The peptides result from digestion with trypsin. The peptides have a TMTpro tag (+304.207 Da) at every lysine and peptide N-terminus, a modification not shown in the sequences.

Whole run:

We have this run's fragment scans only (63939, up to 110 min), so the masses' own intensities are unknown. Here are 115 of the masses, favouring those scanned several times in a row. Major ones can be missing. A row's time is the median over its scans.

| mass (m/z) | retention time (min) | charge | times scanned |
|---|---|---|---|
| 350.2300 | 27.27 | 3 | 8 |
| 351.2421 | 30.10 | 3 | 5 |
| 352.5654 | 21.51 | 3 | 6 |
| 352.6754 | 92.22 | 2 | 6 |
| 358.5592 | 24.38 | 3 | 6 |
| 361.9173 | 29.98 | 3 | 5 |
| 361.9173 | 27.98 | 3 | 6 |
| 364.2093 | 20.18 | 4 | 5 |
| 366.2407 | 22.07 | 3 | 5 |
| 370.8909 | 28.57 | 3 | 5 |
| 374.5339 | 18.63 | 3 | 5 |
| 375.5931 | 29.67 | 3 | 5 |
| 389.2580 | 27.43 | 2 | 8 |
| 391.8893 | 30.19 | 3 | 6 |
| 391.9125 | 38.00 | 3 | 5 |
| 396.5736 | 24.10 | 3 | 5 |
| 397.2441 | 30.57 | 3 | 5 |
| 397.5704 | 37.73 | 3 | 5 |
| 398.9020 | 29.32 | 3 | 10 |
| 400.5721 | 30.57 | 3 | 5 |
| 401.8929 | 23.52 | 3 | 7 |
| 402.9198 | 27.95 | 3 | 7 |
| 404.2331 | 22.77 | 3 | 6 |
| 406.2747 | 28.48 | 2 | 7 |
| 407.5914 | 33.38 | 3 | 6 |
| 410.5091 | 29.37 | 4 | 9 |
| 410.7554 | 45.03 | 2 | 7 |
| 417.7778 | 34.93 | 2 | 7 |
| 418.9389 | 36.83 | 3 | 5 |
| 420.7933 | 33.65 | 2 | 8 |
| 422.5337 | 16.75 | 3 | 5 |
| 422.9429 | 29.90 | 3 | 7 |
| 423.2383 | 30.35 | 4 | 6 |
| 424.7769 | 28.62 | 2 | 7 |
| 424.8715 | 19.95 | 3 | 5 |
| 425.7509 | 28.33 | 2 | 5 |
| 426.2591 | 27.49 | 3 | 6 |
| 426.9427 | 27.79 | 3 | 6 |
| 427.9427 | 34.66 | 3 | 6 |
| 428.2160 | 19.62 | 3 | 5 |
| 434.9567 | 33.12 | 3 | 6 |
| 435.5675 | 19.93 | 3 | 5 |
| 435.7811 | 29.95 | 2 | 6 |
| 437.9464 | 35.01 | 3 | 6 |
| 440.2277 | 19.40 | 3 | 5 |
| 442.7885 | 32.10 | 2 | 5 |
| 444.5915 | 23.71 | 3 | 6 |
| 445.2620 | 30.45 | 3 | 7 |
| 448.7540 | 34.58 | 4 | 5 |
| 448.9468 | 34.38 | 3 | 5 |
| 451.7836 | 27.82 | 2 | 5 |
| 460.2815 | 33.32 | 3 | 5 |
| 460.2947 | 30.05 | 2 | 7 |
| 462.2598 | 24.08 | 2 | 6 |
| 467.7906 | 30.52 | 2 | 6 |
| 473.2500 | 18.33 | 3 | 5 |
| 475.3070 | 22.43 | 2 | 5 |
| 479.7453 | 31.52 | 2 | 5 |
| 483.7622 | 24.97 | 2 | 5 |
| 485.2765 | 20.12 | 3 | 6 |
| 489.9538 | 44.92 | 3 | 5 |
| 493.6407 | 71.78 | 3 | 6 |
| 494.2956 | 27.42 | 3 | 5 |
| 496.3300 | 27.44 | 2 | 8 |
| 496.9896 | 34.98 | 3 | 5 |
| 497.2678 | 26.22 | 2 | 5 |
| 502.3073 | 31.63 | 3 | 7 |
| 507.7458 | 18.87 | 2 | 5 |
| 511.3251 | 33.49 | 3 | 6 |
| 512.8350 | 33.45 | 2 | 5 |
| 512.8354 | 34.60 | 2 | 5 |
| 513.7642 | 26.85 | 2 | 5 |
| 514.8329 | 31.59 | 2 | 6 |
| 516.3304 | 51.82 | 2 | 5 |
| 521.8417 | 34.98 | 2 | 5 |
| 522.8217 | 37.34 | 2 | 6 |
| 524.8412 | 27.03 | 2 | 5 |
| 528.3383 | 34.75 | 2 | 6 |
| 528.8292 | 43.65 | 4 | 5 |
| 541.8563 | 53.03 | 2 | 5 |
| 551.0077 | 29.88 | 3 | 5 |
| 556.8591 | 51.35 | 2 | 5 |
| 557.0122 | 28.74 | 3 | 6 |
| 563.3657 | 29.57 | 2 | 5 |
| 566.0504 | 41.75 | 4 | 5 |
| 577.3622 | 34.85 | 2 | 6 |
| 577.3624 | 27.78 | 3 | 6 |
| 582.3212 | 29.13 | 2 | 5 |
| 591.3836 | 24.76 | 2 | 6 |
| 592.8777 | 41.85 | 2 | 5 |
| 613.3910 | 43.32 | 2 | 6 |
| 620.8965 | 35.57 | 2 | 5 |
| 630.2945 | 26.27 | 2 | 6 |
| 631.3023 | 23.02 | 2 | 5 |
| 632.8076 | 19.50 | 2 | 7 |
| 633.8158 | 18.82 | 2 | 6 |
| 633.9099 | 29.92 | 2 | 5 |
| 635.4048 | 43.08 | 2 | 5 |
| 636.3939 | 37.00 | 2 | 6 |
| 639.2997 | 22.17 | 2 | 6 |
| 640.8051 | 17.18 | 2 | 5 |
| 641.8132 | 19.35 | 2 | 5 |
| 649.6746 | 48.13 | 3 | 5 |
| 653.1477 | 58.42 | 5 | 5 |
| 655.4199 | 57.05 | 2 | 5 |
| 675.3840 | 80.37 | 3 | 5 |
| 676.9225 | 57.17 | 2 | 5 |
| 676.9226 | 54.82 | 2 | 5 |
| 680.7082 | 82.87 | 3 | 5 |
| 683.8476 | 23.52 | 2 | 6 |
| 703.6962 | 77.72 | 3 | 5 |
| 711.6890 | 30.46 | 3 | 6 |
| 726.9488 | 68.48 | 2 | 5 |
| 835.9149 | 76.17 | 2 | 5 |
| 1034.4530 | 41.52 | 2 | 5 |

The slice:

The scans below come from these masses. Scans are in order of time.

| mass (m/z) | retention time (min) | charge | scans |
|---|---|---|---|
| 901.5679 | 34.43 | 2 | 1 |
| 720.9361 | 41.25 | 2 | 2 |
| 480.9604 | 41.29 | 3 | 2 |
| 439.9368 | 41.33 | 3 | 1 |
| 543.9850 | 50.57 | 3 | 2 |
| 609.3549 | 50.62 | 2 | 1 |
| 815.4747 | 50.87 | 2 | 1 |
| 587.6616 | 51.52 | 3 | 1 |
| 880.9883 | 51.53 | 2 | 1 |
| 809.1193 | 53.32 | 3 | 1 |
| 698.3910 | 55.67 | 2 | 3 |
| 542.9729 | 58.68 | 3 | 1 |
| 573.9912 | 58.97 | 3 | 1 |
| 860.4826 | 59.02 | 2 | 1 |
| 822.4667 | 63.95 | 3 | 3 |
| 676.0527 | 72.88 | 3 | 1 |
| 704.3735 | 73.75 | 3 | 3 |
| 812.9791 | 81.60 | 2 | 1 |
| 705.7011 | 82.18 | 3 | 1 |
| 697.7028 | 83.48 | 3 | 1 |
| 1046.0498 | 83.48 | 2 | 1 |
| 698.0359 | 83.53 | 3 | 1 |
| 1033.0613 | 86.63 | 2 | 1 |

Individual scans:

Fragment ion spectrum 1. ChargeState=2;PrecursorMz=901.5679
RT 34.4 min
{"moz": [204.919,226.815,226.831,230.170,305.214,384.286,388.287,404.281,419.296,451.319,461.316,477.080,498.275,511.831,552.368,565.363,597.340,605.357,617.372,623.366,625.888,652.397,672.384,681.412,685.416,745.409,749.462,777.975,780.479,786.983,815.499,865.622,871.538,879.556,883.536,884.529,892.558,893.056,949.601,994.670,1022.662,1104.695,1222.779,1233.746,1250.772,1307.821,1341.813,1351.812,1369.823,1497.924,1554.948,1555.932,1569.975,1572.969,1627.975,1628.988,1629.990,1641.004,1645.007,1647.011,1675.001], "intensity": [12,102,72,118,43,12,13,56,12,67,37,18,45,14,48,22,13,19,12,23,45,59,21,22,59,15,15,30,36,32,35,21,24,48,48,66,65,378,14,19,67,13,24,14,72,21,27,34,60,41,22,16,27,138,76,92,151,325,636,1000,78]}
Peak labels: [(305.214, "cleaved tag"), (451.319, "y1"), (461.316, "b1"), (552.368, "y2"), (617.372, "b5-NH3++"), (625.888, "b5++"), (681.412, "y3"), (780.479, "y4"), (865.622, "a2"), (892.558, "p-H2O++"), (893.056, "p-NH3++"), (994.670, "a3"), (1022.662, "b3"), (1104.695, "b4-NH3"), (1222.779, "a5"), (1233.746, "b5-NH3"), (1250.772, "b5"), (1341.813, "y6"), (1351.812, "b6")]
Suggested sequence: RKEVETK
How sure: 98%

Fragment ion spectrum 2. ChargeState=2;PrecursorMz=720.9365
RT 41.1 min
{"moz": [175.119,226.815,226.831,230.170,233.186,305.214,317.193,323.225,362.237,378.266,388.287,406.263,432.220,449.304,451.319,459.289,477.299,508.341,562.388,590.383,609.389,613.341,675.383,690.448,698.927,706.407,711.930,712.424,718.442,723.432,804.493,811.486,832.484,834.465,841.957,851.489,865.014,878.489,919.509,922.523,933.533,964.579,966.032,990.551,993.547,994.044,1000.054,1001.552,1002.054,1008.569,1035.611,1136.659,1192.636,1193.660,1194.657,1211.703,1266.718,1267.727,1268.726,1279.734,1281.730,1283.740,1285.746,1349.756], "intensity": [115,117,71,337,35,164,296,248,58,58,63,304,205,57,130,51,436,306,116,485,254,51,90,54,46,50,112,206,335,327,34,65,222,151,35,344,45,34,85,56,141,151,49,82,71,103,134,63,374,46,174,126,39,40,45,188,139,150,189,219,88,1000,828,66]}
Peak labels: [(305.214, "cleaved tag"), (378.266, "a1"), (406.263, "b1"), (449.304, "a2"), (451.319, "y1"), (459.289, "b2-H2O"), (477.299, "b2"), (508.341, "y2"), (562.388, "a3"), (590.383, "b3"), (609.389, "y3"), (690.448, "a4"), (706.407, "y4-NH3"), (711.930, "p-H2O++"), (712.424, "p-NH3++"), (718.442, "b4"), (723.432, "y4"), (804.493, "a5"), (832.484, "b5"), (834.465, "y5-NH3"), (851.489, "y5"), (933.533, "b6"), (964.579, "y6"), (990.551, "b7"), (1035.611, "y7")]
Suggested sequence: TAIQNTGK
How sure: 99%

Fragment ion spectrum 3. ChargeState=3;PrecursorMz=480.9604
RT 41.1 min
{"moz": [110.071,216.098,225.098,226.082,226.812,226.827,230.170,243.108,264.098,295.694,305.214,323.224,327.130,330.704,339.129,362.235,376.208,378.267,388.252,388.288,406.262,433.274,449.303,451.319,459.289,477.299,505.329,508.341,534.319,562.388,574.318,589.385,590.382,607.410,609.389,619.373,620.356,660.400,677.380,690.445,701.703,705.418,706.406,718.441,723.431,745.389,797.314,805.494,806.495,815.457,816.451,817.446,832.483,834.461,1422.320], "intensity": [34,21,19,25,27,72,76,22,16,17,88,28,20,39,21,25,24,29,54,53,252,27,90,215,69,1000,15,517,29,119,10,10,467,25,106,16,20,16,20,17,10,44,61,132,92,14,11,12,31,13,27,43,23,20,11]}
The same neutral mass as scan 2, in a different charge state and at about the same time. Recurring here: that scan's b2, b3, b4, b5, y1, y2, y3 and y4.
Peak labels: [(216.098, "int. NT"), (243.108, "int. QN"), (305.214, "cleaved tag"), (378.267, "a1"), (406.262, "b1"), (449.303, "a2"), (451.319, "y1"), (459.289, "b2-H2O"), (477.299, "b2"), (508.341, "y2"), (562.388, "a3"), (590.382, "b3"), (609.389, "y3"), (690.445, "a4"), (705.418, "y4-H2O"), (706.406, "y4-NH3"), (718.441, "b4"), (723.431, "y4"), (815.457, "b5-NH3"), (832.483, "b5"), (834.461, "y5-NH3")]
Suggested sequence: TAIQNTGK
How sure: 99%

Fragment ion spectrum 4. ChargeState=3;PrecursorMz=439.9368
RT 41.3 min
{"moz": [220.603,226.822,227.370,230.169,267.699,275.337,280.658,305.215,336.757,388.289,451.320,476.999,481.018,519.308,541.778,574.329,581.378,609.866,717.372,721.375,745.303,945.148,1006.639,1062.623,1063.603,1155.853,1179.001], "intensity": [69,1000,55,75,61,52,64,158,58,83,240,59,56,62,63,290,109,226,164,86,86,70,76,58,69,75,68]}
Peak labels: nothing assigned
Suggested sequence: no reliable match

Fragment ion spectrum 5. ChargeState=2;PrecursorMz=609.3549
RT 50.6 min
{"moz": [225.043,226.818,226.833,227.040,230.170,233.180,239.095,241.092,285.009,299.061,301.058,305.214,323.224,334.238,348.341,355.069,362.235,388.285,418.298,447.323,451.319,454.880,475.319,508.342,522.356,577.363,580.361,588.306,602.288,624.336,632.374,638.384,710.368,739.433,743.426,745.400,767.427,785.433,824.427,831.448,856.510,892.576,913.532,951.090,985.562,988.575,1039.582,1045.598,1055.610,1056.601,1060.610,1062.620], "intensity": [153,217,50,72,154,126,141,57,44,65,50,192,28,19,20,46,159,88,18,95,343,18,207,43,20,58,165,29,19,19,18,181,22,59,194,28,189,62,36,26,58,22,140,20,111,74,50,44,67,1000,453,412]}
Peak labels: nothing assigned
Suggested sequence: unknown

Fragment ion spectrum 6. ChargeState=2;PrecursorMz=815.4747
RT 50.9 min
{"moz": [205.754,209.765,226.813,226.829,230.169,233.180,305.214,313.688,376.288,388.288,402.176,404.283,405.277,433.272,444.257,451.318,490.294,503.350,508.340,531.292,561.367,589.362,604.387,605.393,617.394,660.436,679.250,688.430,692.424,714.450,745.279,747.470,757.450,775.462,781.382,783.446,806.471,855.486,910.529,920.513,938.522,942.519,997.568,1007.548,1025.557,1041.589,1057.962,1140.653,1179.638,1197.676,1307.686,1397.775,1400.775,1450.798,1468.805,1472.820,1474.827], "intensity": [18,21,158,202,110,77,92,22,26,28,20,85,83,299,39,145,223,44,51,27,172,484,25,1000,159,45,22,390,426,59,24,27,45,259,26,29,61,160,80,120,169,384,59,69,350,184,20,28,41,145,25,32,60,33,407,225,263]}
Peak labels: [(305.214, "cleaved tag"), (405.277, "a1"), (433.272, "b1"), (451.318, "y1"), (490.294, "b2"), (508.340, "y2"), (561.367, "a3"), (589.362, "b3"), (605.393, "y3"), (660.436, "a4"), (688.430, "b4"), (692.424, "y4"), (747.470, "a5"), (757.450, "b5-H2O"), (775.462, "b5"), (806.471, "p-H2O++"), (855.486, "y5"), (910.529, "a6"), (920.513, "b6-H2O"), (938.522, "b6"), (942.519, "y6"), (997.568, "a7"), (1007.548, "b7-H2O"), (1025.557, "b7"), (1041.589, "y7"), (1140.653, "y8"), (1179.638, "b9"), (1197.676, "y9")]
Suggested sequence: QGVVSYSPGK
How sure: 99%

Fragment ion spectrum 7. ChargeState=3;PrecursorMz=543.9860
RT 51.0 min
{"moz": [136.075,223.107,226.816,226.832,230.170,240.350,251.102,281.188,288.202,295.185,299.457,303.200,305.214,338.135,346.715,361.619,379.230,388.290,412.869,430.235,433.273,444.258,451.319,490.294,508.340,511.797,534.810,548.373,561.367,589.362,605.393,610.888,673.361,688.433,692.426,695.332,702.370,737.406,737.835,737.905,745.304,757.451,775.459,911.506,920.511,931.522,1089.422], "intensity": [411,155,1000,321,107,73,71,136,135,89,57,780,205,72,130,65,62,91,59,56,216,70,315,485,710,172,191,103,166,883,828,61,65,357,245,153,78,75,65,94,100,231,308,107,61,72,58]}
Same neutral mass as scan 6, at another charge and at about the same time. Recurring here: scan 6's b2, b3, b4, b5, y1, y2, y3 and y4.
Peak labels: [(136.075, "imm Y"), (223.107, "int. SY-CO"), (251.102, "int. SY"), (303.200, "y3++"), (305.214, "cleaved tag"), (338.135, "int. SYS"), (346.715, "y4++"), (433.273, "b1"), (451.319, "y1"), (490.294, "b2"), (508.340, "y2"), (561.367, "a3"), (589.362, "b3"), (605.393, "y3"), (688.433, "b4"), (692.426, "y4"), (757.451, "b5-H2O"), (775.459, "b5"), (920.511, "b6-H2O")]
Suggested sequence: QGVVSYSPGK
How sure: 99%

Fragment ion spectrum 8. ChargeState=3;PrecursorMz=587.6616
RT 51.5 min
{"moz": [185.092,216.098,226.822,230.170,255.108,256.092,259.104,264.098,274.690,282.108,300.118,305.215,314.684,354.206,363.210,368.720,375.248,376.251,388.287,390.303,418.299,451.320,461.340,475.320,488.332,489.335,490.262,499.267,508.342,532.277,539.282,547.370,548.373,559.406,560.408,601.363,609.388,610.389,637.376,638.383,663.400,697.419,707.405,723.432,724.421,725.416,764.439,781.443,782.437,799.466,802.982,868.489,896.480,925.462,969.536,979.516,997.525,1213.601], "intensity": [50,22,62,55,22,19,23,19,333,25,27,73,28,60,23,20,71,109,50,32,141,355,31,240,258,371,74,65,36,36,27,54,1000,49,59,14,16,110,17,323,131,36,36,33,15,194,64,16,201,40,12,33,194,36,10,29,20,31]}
Peak labels: [(216.098, "int. NT"), (259.104, "int. SGN"), (274.690, "y2++"), (305.215, "cleaved tag"), (390.303, "a1"), (418.299, "b1"), (451.320, "y1"), (475.320, "b2"), (548.373, "y2"), (610.389, "a3"), (638.383, "b3"), (663.400, "y3"), (697.419, "a4"), (707.405, "b4-H2O"), (725.416, "b4"), (782.437, "b5"), (868.489, "a6"), (896.480, "b6"), (969.536, "a7"), (979.516, "b7-H2O"), (997.525, "b7"), (1213.601, "b9")]
Suggested sequence: LGYSGNTTDPK
How sure: 99%

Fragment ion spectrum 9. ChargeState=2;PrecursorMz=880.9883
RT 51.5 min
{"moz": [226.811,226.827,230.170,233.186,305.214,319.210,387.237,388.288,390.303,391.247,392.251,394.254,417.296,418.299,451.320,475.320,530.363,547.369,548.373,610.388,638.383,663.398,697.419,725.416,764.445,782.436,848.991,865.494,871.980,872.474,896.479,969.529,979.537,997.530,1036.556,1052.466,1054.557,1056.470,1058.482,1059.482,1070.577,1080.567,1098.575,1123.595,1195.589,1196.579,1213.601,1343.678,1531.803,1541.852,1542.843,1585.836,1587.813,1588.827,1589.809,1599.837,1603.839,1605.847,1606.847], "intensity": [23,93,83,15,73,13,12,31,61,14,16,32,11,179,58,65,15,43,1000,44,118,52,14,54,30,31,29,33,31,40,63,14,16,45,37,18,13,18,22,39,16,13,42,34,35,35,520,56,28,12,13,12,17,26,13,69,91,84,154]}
The same neutral mass as scan 8, at another charge and at about the same time. Recurring here: scan 8's b4, b5, b6, b7, b9, y1, y2 and y3.
Peak labels: [(305.214, "cleaved tag"), (390.303, "a1"), (418.299, "b1"), (451.320, "y1"), (475.320, "b2"), (530.363, "y2-H2O"), (548.373, "y2"), (610.388, "a3"), (638.383, "b3"), (663.398, "y3"), (697.419, "a4"), (725.416, "b4"), (764.445, "y4"), (782.436, "b5"), (865.494, "y5"), (871.980, "p-H2O++"), (872.474, "p-NH3++"), (896.479, "b6"), (969.529, "a7"), (979.537, "y6"), (997.530, "b7"), (1036.556, "y7"), (1070.577, "a8"), (1080.567, "b8-H2O"), (1098.575, "b8"), (1123.595, "y8"), (1195.589, "b9-H2O"), (1196.579, "b9-NH3"), (1213.601, "b9"), (1343.678, "y10")]
Suggested sequence: LGYSGNTTDPK
How sure: 99%

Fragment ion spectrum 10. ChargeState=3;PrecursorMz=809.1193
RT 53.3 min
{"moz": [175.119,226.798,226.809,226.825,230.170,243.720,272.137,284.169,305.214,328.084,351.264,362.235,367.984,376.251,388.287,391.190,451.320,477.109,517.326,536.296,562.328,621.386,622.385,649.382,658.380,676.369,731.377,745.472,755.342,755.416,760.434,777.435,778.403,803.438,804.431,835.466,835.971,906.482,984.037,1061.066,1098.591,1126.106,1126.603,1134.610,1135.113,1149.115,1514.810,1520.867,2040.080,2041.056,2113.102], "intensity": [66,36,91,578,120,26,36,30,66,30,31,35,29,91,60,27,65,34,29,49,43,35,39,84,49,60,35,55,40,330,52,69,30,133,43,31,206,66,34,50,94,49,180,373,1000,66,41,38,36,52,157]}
Peak labels: [(175.119, "y1"), (272.137, "y2-NH3"), (305.214, "cleaved tag"), (362.235, "b1"), (536.296, "b3"), (621.386, "a4"), (649.382, "b4"), (658.380, "y9++"), (755.416, "y7"), (760.434, "y11++"), (777.435, "b5"), (803.438, "p-NH3+++"), (835.971, "b10++"), (906.482, "b6"), (984.037, "b13++"), (1126.106, "b16++")]
Suggested sequence: GSSLQQ[Deamidated]GFQKPAQAVNR
How sure: 95%

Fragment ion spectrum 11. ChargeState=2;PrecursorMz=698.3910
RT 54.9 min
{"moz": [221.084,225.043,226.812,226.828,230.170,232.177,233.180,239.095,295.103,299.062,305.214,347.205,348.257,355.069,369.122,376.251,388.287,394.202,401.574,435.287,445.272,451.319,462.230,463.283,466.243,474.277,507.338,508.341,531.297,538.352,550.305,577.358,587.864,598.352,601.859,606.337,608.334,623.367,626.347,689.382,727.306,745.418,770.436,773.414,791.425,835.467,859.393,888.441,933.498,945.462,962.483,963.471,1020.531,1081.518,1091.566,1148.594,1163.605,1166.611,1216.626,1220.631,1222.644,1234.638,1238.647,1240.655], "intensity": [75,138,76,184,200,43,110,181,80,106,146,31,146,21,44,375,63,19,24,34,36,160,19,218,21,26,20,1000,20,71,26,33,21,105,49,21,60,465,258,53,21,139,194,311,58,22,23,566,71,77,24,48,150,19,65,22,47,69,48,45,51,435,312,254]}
Peak labels: [(305.214, "cleaved tag"), (348.257, "a1"), (376.251, "b1"), (435.287, "a2"), (445.272, "b2-H2O"), (451.319, "y1"), (463.283, "b2"), (508.341, "y2"), (598.352, "a3"), (606.337, "y3-NH3"), (608.334, "b3-H2O"), (623.367, "y3"), (626.347, "b3"), (689.382, "p-H2O++"), (745.418, "a4"), (770.436, "y4"), (773.414, "b4"), (888.441, "b5"), (933.498, "y5"), (945.462, "b6"), (1020.531, "y6")]
Suggested sequence: ASYFN[Deamidated]GK
How sure: 99%

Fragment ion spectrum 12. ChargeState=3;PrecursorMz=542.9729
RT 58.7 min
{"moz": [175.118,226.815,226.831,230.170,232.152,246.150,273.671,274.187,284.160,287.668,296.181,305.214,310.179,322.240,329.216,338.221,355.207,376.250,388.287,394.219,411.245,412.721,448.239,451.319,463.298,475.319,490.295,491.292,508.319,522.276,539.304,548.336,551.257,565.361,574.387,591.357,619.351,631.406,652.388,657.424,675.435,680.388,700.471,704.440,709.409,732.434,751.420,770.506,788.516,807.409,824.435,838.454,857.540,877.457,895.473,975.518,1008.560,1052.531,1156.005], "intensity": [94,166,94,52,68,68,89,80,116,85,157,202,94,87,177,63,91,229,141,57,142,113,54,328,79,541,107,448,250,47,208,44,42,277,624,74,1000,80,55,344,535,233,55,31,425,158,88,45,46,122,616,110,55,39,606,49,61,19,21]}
Peak labels: [(305.214, "cleaved tag"), (448.239, "y6++"), (451.319, "y1"), (463.298, "a1"), (491.292, "b1"), (591.357, "a2"), (619.351, "b2"), (704.440, "a3"), (732.434, "b3"), (751.420, "y4"), (877.457, "y6-H2O"), (895.473, "y6"), (1008.560, "y7")]
Suggested sequence: WQLSGGNEK
How sure: 45%
Next best: WQLSGGENK (prob. 5%); none of these (prob. 50%)
Two adjacent residues could be the other way round.

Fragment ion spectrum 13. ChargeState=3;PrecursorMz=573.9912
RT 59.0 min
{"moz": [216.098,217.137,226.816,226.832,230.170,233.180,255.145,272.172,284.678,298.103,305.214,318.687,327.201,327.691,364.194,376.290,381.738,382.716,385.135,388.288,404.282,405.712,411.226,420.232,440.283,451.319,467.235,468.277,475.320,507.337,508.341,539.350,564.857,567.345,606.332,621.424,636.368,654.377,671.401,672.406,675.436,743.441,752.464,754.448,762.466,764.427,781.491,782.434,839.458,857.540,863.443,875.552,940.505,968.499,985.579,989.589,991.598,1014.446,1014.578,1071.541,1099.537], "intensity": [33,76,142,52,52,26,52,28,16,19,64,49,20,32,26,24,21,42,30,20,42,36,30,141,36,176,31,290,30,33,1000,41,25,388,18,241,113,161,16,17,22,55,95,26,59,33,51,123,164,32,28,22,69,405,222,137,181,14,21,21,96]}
Peak labels: [(216.098, "int. SQ"), (305.214, "cleaved tag"), (440.283, "a1"), (451.319, "y1"), (468.277, "b1"), (508.341, "y2"), (539.350, "a2"), (567.345, "b2"), (621.424, "y3"), (636.368, "b3-H2O"), (654.377, "b3"), (752.464, "y4"), (764.427, "b4-H2O"), (782.434, "b4"), (839.458, "b5"), (940.505, "a6"), (968.499, "b6"), (1071.541, "a7"), (1099.537, "b7")]
Suggested sequence: YVSQGEMIGK
How sure: 99%
Further peaks fit a co-eluting peptide: VATVSLPR, 2+, precursor 573.86. Ions: y2 272.172, b2 475.320, y6 672.406, b4 675.436, y7 743.441, b5 762.466, b6 875.552

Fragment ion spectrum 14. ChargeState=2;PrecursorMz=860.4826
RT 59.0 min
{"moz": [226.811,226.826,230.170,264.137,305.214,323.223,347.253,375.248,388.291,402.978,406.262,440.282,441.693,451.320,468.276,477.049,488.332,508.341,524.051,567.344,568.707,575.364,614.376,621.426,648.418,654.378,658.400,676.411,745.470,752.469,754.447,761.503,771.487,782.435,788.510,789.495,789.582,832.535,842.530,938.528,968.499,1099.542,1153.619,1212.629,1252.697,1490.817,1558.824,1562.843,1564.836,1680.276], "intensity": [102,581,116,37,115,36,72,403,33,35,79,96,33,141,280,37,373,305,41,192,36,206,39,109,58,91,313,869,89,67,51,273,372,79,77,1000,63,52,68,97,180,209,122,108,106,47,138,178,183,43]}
Same neutral mass as scan 13, in a different charge state and at about the same time. Shared peaks include scan 13's b3, b4, b6, b7, y1, y2, y3 and y4.
Peak labels: [(305.214, "cleaved tag"), (440.282, "a1"), (451.320, "y1"), (468.276, "b1"), (508.341, "y2"), (567.344, "b2"), (621.426, "y3"), (654.378, "b3"), (752.469, "y4"), (754.447, "a4"), (782.435, "b4"), (938.528, "y6"), (968.499, "b6"), (1099.542, "b7"), (1153.619, "y8"), (1212.629, "b8"), (1252.697, "y9")]
Suggested sequence: YVSQGEMIGK
How sure: 99%

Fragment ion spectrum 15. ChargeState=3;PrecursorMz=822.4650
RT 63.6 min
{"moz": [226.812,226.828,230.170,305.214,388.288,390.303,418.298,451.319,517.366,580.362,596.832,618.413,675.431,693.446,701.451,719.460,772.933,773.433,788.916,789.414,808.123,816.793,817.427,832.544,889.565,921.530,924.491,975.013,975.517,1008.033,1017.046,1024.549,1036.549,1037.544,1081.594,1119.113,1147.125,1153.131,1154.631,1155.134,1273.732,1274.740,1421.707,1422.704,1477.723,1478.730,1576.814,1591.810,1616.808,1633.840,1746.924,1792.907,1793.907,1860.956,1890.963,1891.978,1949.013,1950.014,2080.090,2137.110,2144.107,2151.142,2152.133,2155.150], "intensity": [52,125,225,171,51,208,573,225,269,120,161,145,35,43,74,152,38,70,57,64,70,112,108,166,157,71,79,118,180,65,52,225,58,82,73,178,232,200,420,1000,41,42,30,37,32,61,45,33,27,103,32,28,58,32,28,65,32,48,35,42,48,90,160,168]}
Peak labels: [(305.214, "cleaved tag"), (390.303, "a1"), (418.298, "b1"), (451.319, "y1"), (517.366, "b2"), (580.362, "y2"), (596.832, "y7++"), (618.413, "b3"), (675.431, "y3-H2O"), (693.446, "y3"), (701.451, "b4-H2O"), (719.460, "b4"), (772.933, "b12++"), (773.433, "b12++ isotope"), (788.916, "y11++"), (789.414, "y11++ isotope"), (816.793, "p-NH3+++"), (817.427, "y12++"), (832.544, "b5"), (889.565, "b6"), (921.530, "y5"), (924.491, "y14++"), (975.013, "y15++"), (975.517, "y15++ isotope"), (1008.033, "b16++"), (1024.549, "y16++"), (1036.549, "y6"), (1273.732, "b10"), (1274.740, "b10 isotope"), (1576.814, "y11"), (1616.808, "y12-NH3"), (1633.840, "y12"), (1746.924, "y13"), (1949.013, "y15"), (1950.014, "y15 isotope")]
Suggested sequence: IVTTLGPATDRDNNLEK
How sure: 99%

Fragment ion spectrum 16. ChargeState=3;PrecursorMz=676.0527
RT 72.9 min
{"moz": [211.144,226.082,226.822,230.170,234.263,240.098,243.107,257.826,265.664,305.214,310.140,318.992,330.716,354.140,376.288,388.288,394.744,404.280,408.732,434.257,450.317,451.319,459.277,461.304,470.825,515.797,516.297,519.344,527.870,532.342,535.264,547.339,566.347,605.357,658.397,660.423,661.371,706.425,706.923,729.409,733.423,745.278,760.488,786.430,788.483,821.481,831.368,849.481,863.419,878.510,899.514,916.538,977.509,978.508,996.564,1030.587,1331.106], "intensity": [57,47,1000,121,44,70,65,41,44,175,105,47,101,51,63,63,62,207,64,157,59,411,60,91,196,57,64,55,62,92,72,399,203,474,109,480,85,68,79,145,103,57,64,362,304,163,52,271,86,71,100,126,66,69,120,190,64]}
Peak labels: [(305.214, "cleaved tag"), (434.257, "b1"), (451.319, "y1"), (519.344, "a2"), (547.339, "b2"), (566.347, "y2"), (660.423, "b3"), (729.409, "y3"), (760.488, "a4"), (786.430, "y4"), (788.483, "b4"), (899.514, "y5"), (916.538, "b5"), (996.564, "y6"), (1030.587, "b6")]
Suggested sequence: ELLQQNPLGYDK
How sure: 80%
Next best: ELLQQNPIGYDK (prob. 20%)
Leucine and isoleucine cannot be told apart here.

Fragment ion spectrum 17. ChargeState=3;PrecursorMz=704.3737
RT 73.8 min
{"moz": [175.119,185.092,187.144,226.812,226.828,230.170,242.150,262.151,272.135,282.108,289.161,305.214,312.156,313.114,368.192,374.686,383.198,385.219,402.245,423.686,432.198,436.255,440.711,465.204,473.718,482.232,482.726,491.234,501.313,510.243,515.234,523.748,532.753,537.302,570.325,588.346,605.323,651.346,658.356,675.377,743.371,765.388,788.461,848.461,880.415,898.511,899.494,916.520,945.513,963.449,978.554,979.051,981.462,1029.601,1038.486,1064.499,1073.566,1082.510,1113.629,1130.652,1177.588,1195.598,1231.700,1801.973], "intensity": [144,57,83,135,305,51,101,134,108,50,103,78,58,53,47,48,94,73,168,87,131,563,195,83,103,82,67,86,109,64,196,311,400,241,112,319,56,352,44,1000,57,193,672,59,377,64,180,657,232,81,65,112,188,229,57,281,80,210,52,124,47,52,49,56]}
Peak labels: [(175.119, "y1"), (242.150, "int. LQ"), (272.135, "y2-NH3"), (289.161, "y2"), (305.214, "cleaved tag"), (385.219, "y3-NH3"), (402.245, "y3"), (436.255, "b1"), (501.313, "y4"), (537.302, "b2"), (588.346, "y5"), (651.346, "b3"), (658.356, "y6-NH3"), (675.377, "y6"), (765.388, "b4"), (788.461, "y7"), (880.415, "b5"), (898.511, "y8-H2O"), (899.494, "y8-NH3"), (916.520, "y8"), (963.449, "b6-H2O"), (981.462, "b6"), (1029.601, "y9"), (1064.499, "b7-H2O"), (1082.510, "b7"), (1113.629, "y10-NH3"), (1130.652, "y10"), (1177.588, "b8-H2O"), (1195.598, "b8"), (1231.700, "y11")]
Suggested sequence: MTNNDTTLQLSSVLNR
How sure: 99%

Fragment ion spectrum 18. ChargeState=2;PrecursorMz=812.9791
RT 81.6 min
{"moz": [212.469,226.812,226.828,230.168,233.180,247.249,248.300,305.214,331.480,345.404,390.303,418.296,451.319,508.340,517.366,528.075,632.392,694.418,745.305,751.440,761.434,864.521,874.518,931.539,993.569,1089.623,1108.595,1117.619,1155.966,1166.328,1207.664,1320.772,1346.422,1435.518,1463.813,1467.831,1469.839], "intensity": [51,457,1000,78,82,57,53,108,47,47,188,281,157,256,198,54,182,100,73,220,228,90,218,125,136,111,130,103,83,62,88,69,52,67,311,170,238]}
Peak labels: [(305.214, "cleaved tag"), (390.303, "a1"), (418.296, "b1"), (451.319, "y1"), (508.340, "y2"), (517.366, "b2"), (632.392, "b3"), (694.418, "y3"), (751.440, "y4"), (761.434, "b4"), (864.521, "y5"), (874.518, "b5"), (931.539, "b6"), (993.569, "y6"), (1089.623, "a7"), (1108.595, "y7"), (1117.619, "b7"), (1207.664, "y8")]
Suggested sequence: IVDELGWGK
How sure: 99%

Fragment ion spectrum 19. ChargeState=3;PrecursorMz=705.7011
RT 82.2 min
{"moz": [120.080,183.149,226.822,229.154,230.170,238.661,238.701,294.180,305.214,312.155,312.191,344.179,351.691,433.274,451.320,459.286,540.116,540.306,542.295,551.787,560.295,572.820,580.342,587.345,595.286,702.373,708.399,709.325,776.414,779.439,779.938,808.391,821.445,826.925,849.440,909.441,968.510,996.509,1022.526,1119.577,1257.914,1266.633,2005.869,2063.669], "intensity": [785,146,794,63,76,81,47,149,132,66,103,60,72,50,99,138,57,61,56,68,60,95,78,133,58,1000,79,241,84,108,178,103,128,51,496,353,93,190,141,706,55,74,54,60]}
Peak labels: [(120.080, "imm F"), (294.180, "int. PLT-H2O"), (305.214, "cleaved tag"), (312.191, "int. PLT"), (459.286, "b2"), (560.295, "y9++"), (587.345, "b3"), (595.286, "y4"), (702.373, "b4"), (709.325, "y5"), (808.391, "y6"), (821.445, "a5"), (849.440, "b5"), (909.441, "y7"), (968.510, "a6"), (996.509, "b6"), (1022.526, "y8"), (1119.577, "y9")]
Suggested sequence: PGQDFFPLTVNYQER
How sure: 99%

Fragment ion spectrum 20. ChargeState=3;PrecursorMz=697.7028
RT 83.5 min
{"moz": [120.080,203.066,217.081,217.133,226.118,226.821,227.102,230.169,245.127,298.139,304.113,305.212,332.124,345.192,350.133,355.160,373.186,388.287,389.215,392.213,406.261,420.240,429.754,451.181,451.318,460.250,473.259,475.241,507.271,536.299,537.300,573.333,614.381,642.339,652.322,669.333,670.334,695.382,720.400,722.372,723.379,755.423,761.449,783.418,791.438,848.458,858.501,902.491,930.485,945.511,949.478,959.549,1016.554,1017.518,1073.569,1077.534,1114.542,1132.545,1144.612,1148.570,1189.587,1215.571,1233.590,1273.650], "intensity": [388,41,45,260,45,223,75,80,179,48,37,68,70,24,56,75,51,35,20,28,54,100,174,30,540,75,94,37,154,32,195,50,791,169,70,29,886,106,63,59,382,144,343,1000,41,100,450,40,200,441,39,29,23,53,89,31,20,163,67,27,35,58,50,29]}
Peak labels: [(120.080, "imm F"), (203.066, "int. SD"), (217.081, "int. DT"), (217.133, "int. PF-CO"), (245.127, "int. PF"), (304.113, "int. SDT"), (305.212, "cleaved tag"), (332.124, "int. FSD-H2O"), (350.133, "int. FSD"), (420.240, "b1"), (429.754, "y4++"), (451.181, "int. FSDT"), (451.318, "y1"), (507.271, "b2"), (614.381, "y2"), (642.339, "a3"), (652.322, "b3-H2O"), (670.334, "b3"), (755.423, "a4"), (761.449, "y3"), (783.418, "b4"), (858.501, "y4"), (902.491, "a5"), (930.485, "b5"), (959.549, "y5"), (1017.518, "b6"), (1114.542, "b7-H2O"), (1132.545, "b7"), (1215.571, "b8-H2O"), (1233.590, "b8")]
Suggested sequence: DSYIFSDTPFYK
How sure: 99%

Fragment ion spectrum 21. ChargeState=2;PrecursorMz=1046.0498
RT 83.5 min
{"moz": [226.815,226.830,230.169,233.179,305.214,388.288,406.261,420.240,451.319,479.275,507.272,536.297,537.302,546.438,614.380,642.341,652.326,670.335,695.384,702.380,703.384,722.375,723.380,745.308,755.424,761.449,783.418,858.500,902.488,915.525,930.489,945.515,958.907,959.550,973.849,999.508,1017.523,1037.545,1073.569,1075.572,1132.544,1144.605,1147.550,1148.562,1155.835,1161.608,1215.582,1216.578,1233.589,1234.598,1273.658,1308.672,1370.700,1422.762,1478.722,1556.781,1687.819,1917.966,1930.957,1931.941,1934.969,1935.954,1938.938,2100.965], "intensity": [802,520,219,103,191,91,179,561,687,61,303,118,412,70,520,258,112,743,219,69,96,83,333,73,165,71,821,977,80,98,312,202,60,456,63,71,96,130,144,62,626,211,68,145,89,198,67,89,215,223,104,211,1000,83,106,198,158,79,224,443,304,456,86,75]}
Same neutral mass as scan 20, in a different charge state and at about the same time. The peaks in common include scan 20's b6, b7, b8, y1, y2, y3, y4 and y5.
Peak labels: [(305.214, "cleaved tag"), (420.240, "b1"), (451.319, "y1"), (479.275, "a2"), (507.272, "b2"), (614.380, "y2"), (642.341, "a3"), (652.326, "b3-H2O"), (670.335, "b3"), (702.380, "y9-H2O++"), (755.424, "a4"), (761.449, "y3"), (783.418, "b4"), (858.500, "y4"), (902.488, "a5"), (930.489, "b5"), (959.550, "y5"), (999.508, "b6-H2O"), (1017.523, "b6"), (1132.544, "b7"), (1161.608, "y7"), (1215.582, "b8-H2O"), (1216.578, "b8-H2O isotope"), (1233.589, "b8"), (1234.598, "b8 isotope"), (1308.672, "y8")]
Suggested sequence: DSYIFSDTPFYK
How sure: 99%
Further peaks fit a co-eluting peptide: TMWPEAGAPGAFIAVDR, 2+, precursor 1047.04. Ions: b2 537.302, b3 723.380, y9 945.515, y11 1073.569, y12 1144.605, b8 1148.562, y14 1370.700, y15 1556.781, y16 1687.819

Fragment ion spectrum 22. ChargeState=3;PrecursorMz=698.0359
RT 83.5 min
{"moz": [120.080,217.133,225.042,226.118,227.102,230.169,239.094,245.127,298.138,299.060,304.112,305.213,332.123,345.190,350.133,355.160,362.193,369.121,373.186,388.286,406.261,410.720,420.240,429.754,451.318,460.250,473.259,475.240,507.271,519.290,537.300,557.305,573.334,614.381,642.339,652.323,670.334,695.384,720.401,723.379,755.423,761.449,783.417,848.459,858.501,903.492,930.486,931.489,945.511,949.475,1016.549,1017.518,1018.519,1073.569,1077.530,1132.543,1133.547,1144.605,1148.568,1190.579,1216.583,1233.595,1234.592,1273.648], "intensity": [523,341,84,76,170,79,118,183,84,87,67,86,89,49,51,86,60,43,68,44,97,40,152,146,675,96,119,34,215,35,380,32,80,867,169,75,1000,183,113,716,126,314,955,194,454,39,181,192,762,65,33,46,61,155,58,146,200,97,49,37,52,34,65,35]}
Peak labels: [(120.080, "imm F"), (217.133, "int. PF-CO"), (245.127, "int. PF"), (304.112, "int. SDT"), (305.213, "cleaved tag"), (332.123, "int. FSD-H2O"), (350.133, "int. FSD"), (420.240, "b1"), (429.754, "y4++"), (451.318, "y1"), (507.271, "b2"), (614.381, "y2"), (642.339, "a3"), (652.323, "b3-H2O"), (670.334, "b3"), (755.423, "a4"), (761.449, "y3"), (783.417, "b4"), (858.501, "y4"), (930.486, "b5"), (931.489, "b5 isotope"), (1017.518, "b6"), (1018.519, "b6 isotope"), (1132.543, "b7"), (1133.547, "b7 isotope"), (1233.595, "b8"), (1234.592, "b8 isotope")]
Suggested sequence: DSYIFSDTPFYK at M+1
How sure: 99%

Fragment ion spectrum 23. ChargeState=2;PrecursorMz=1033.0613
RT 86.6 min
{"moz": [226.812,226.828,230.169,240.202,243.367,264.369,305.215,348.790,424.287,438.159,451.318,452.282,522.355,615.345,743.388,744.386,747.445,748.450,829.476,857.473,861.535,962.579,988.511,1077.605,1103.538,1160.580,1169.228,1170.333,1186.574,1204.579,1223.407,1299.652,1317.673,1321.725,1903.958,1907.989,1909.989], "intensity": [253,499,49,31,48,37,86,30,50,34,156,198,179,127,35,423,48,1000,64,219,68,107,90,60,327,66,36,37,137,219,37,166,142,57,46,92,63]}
Peak labels: [(305.215, "cleaved tag"), (424.287, "a1"), (451.318, "y1"), (452.282, "b1"), (522.355, "y2"), (615.345, "b2"), (744.386, "b3"), (748.450, "y4"), (829.476, "a4"), (857.473, "b4"), (861.535, "y5"), (962.579, "y6"), (988.511, "b5"), (1077.605, "y7"), (1103.538, "b6"), (1186.574, "b7-H2O"), (1204.579, "b7"), (1299.652, "b8-H2O"), (1317.673, "b8"), (1321.725, "y9")]
Suggested sequence: FYEIMDTIPEAK
How sure: 99%

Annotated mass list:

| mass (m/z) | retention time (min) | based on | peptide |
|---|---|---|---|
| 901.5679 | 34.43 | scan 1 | RKEVETK |
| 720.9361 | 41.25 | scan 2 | TAIQNTGK |
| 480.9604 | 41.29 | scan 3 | TAIQNTGK |
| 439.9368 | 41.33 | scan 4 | no label |
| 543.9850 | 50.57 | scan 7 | QGVVSYSPGK |
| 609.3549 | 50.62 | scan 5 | no label |
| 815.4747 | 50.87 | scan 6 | QGVVSYSPGK |
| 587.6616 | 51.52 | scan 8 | LGYSGNTTDPK |
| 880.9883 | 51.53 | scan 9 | LGYSGNTTDPK |
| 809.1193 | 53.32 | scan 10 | GSSLQQ[Deamidated]GFQKPAQAVNR |
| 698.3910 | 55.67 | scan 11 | ASYFN[Deamidated]GK |
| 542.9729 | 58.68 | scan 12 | WQLSGGNEK (only a guess) |
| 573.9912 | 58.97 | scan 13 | YVSQGEMIGK |
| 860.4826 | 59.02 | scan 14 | YVSQGEMIGK |
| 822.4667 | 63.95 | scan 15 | IVTTLGPATDRDNNLEK |
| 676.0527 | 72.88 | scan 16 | ELLQQNPLGYDK (I or L uncertain) |
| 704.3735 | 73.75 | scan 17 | MTNNDTTLQLSSVLNR |
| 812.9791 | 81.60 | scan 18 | IVDELGWGK |
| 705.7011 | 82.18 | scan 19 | PGQDFFPLTVNYQER |
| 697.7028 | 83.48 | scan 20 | DSYIFSDTPFYK |
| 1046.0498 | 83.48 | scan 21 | DSYIFSDTPFYK |
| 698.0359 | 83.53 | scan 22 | DSYIFSDTPFYK at M+1 |
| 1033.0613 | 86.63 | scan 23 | FYEIMDTIPEAK |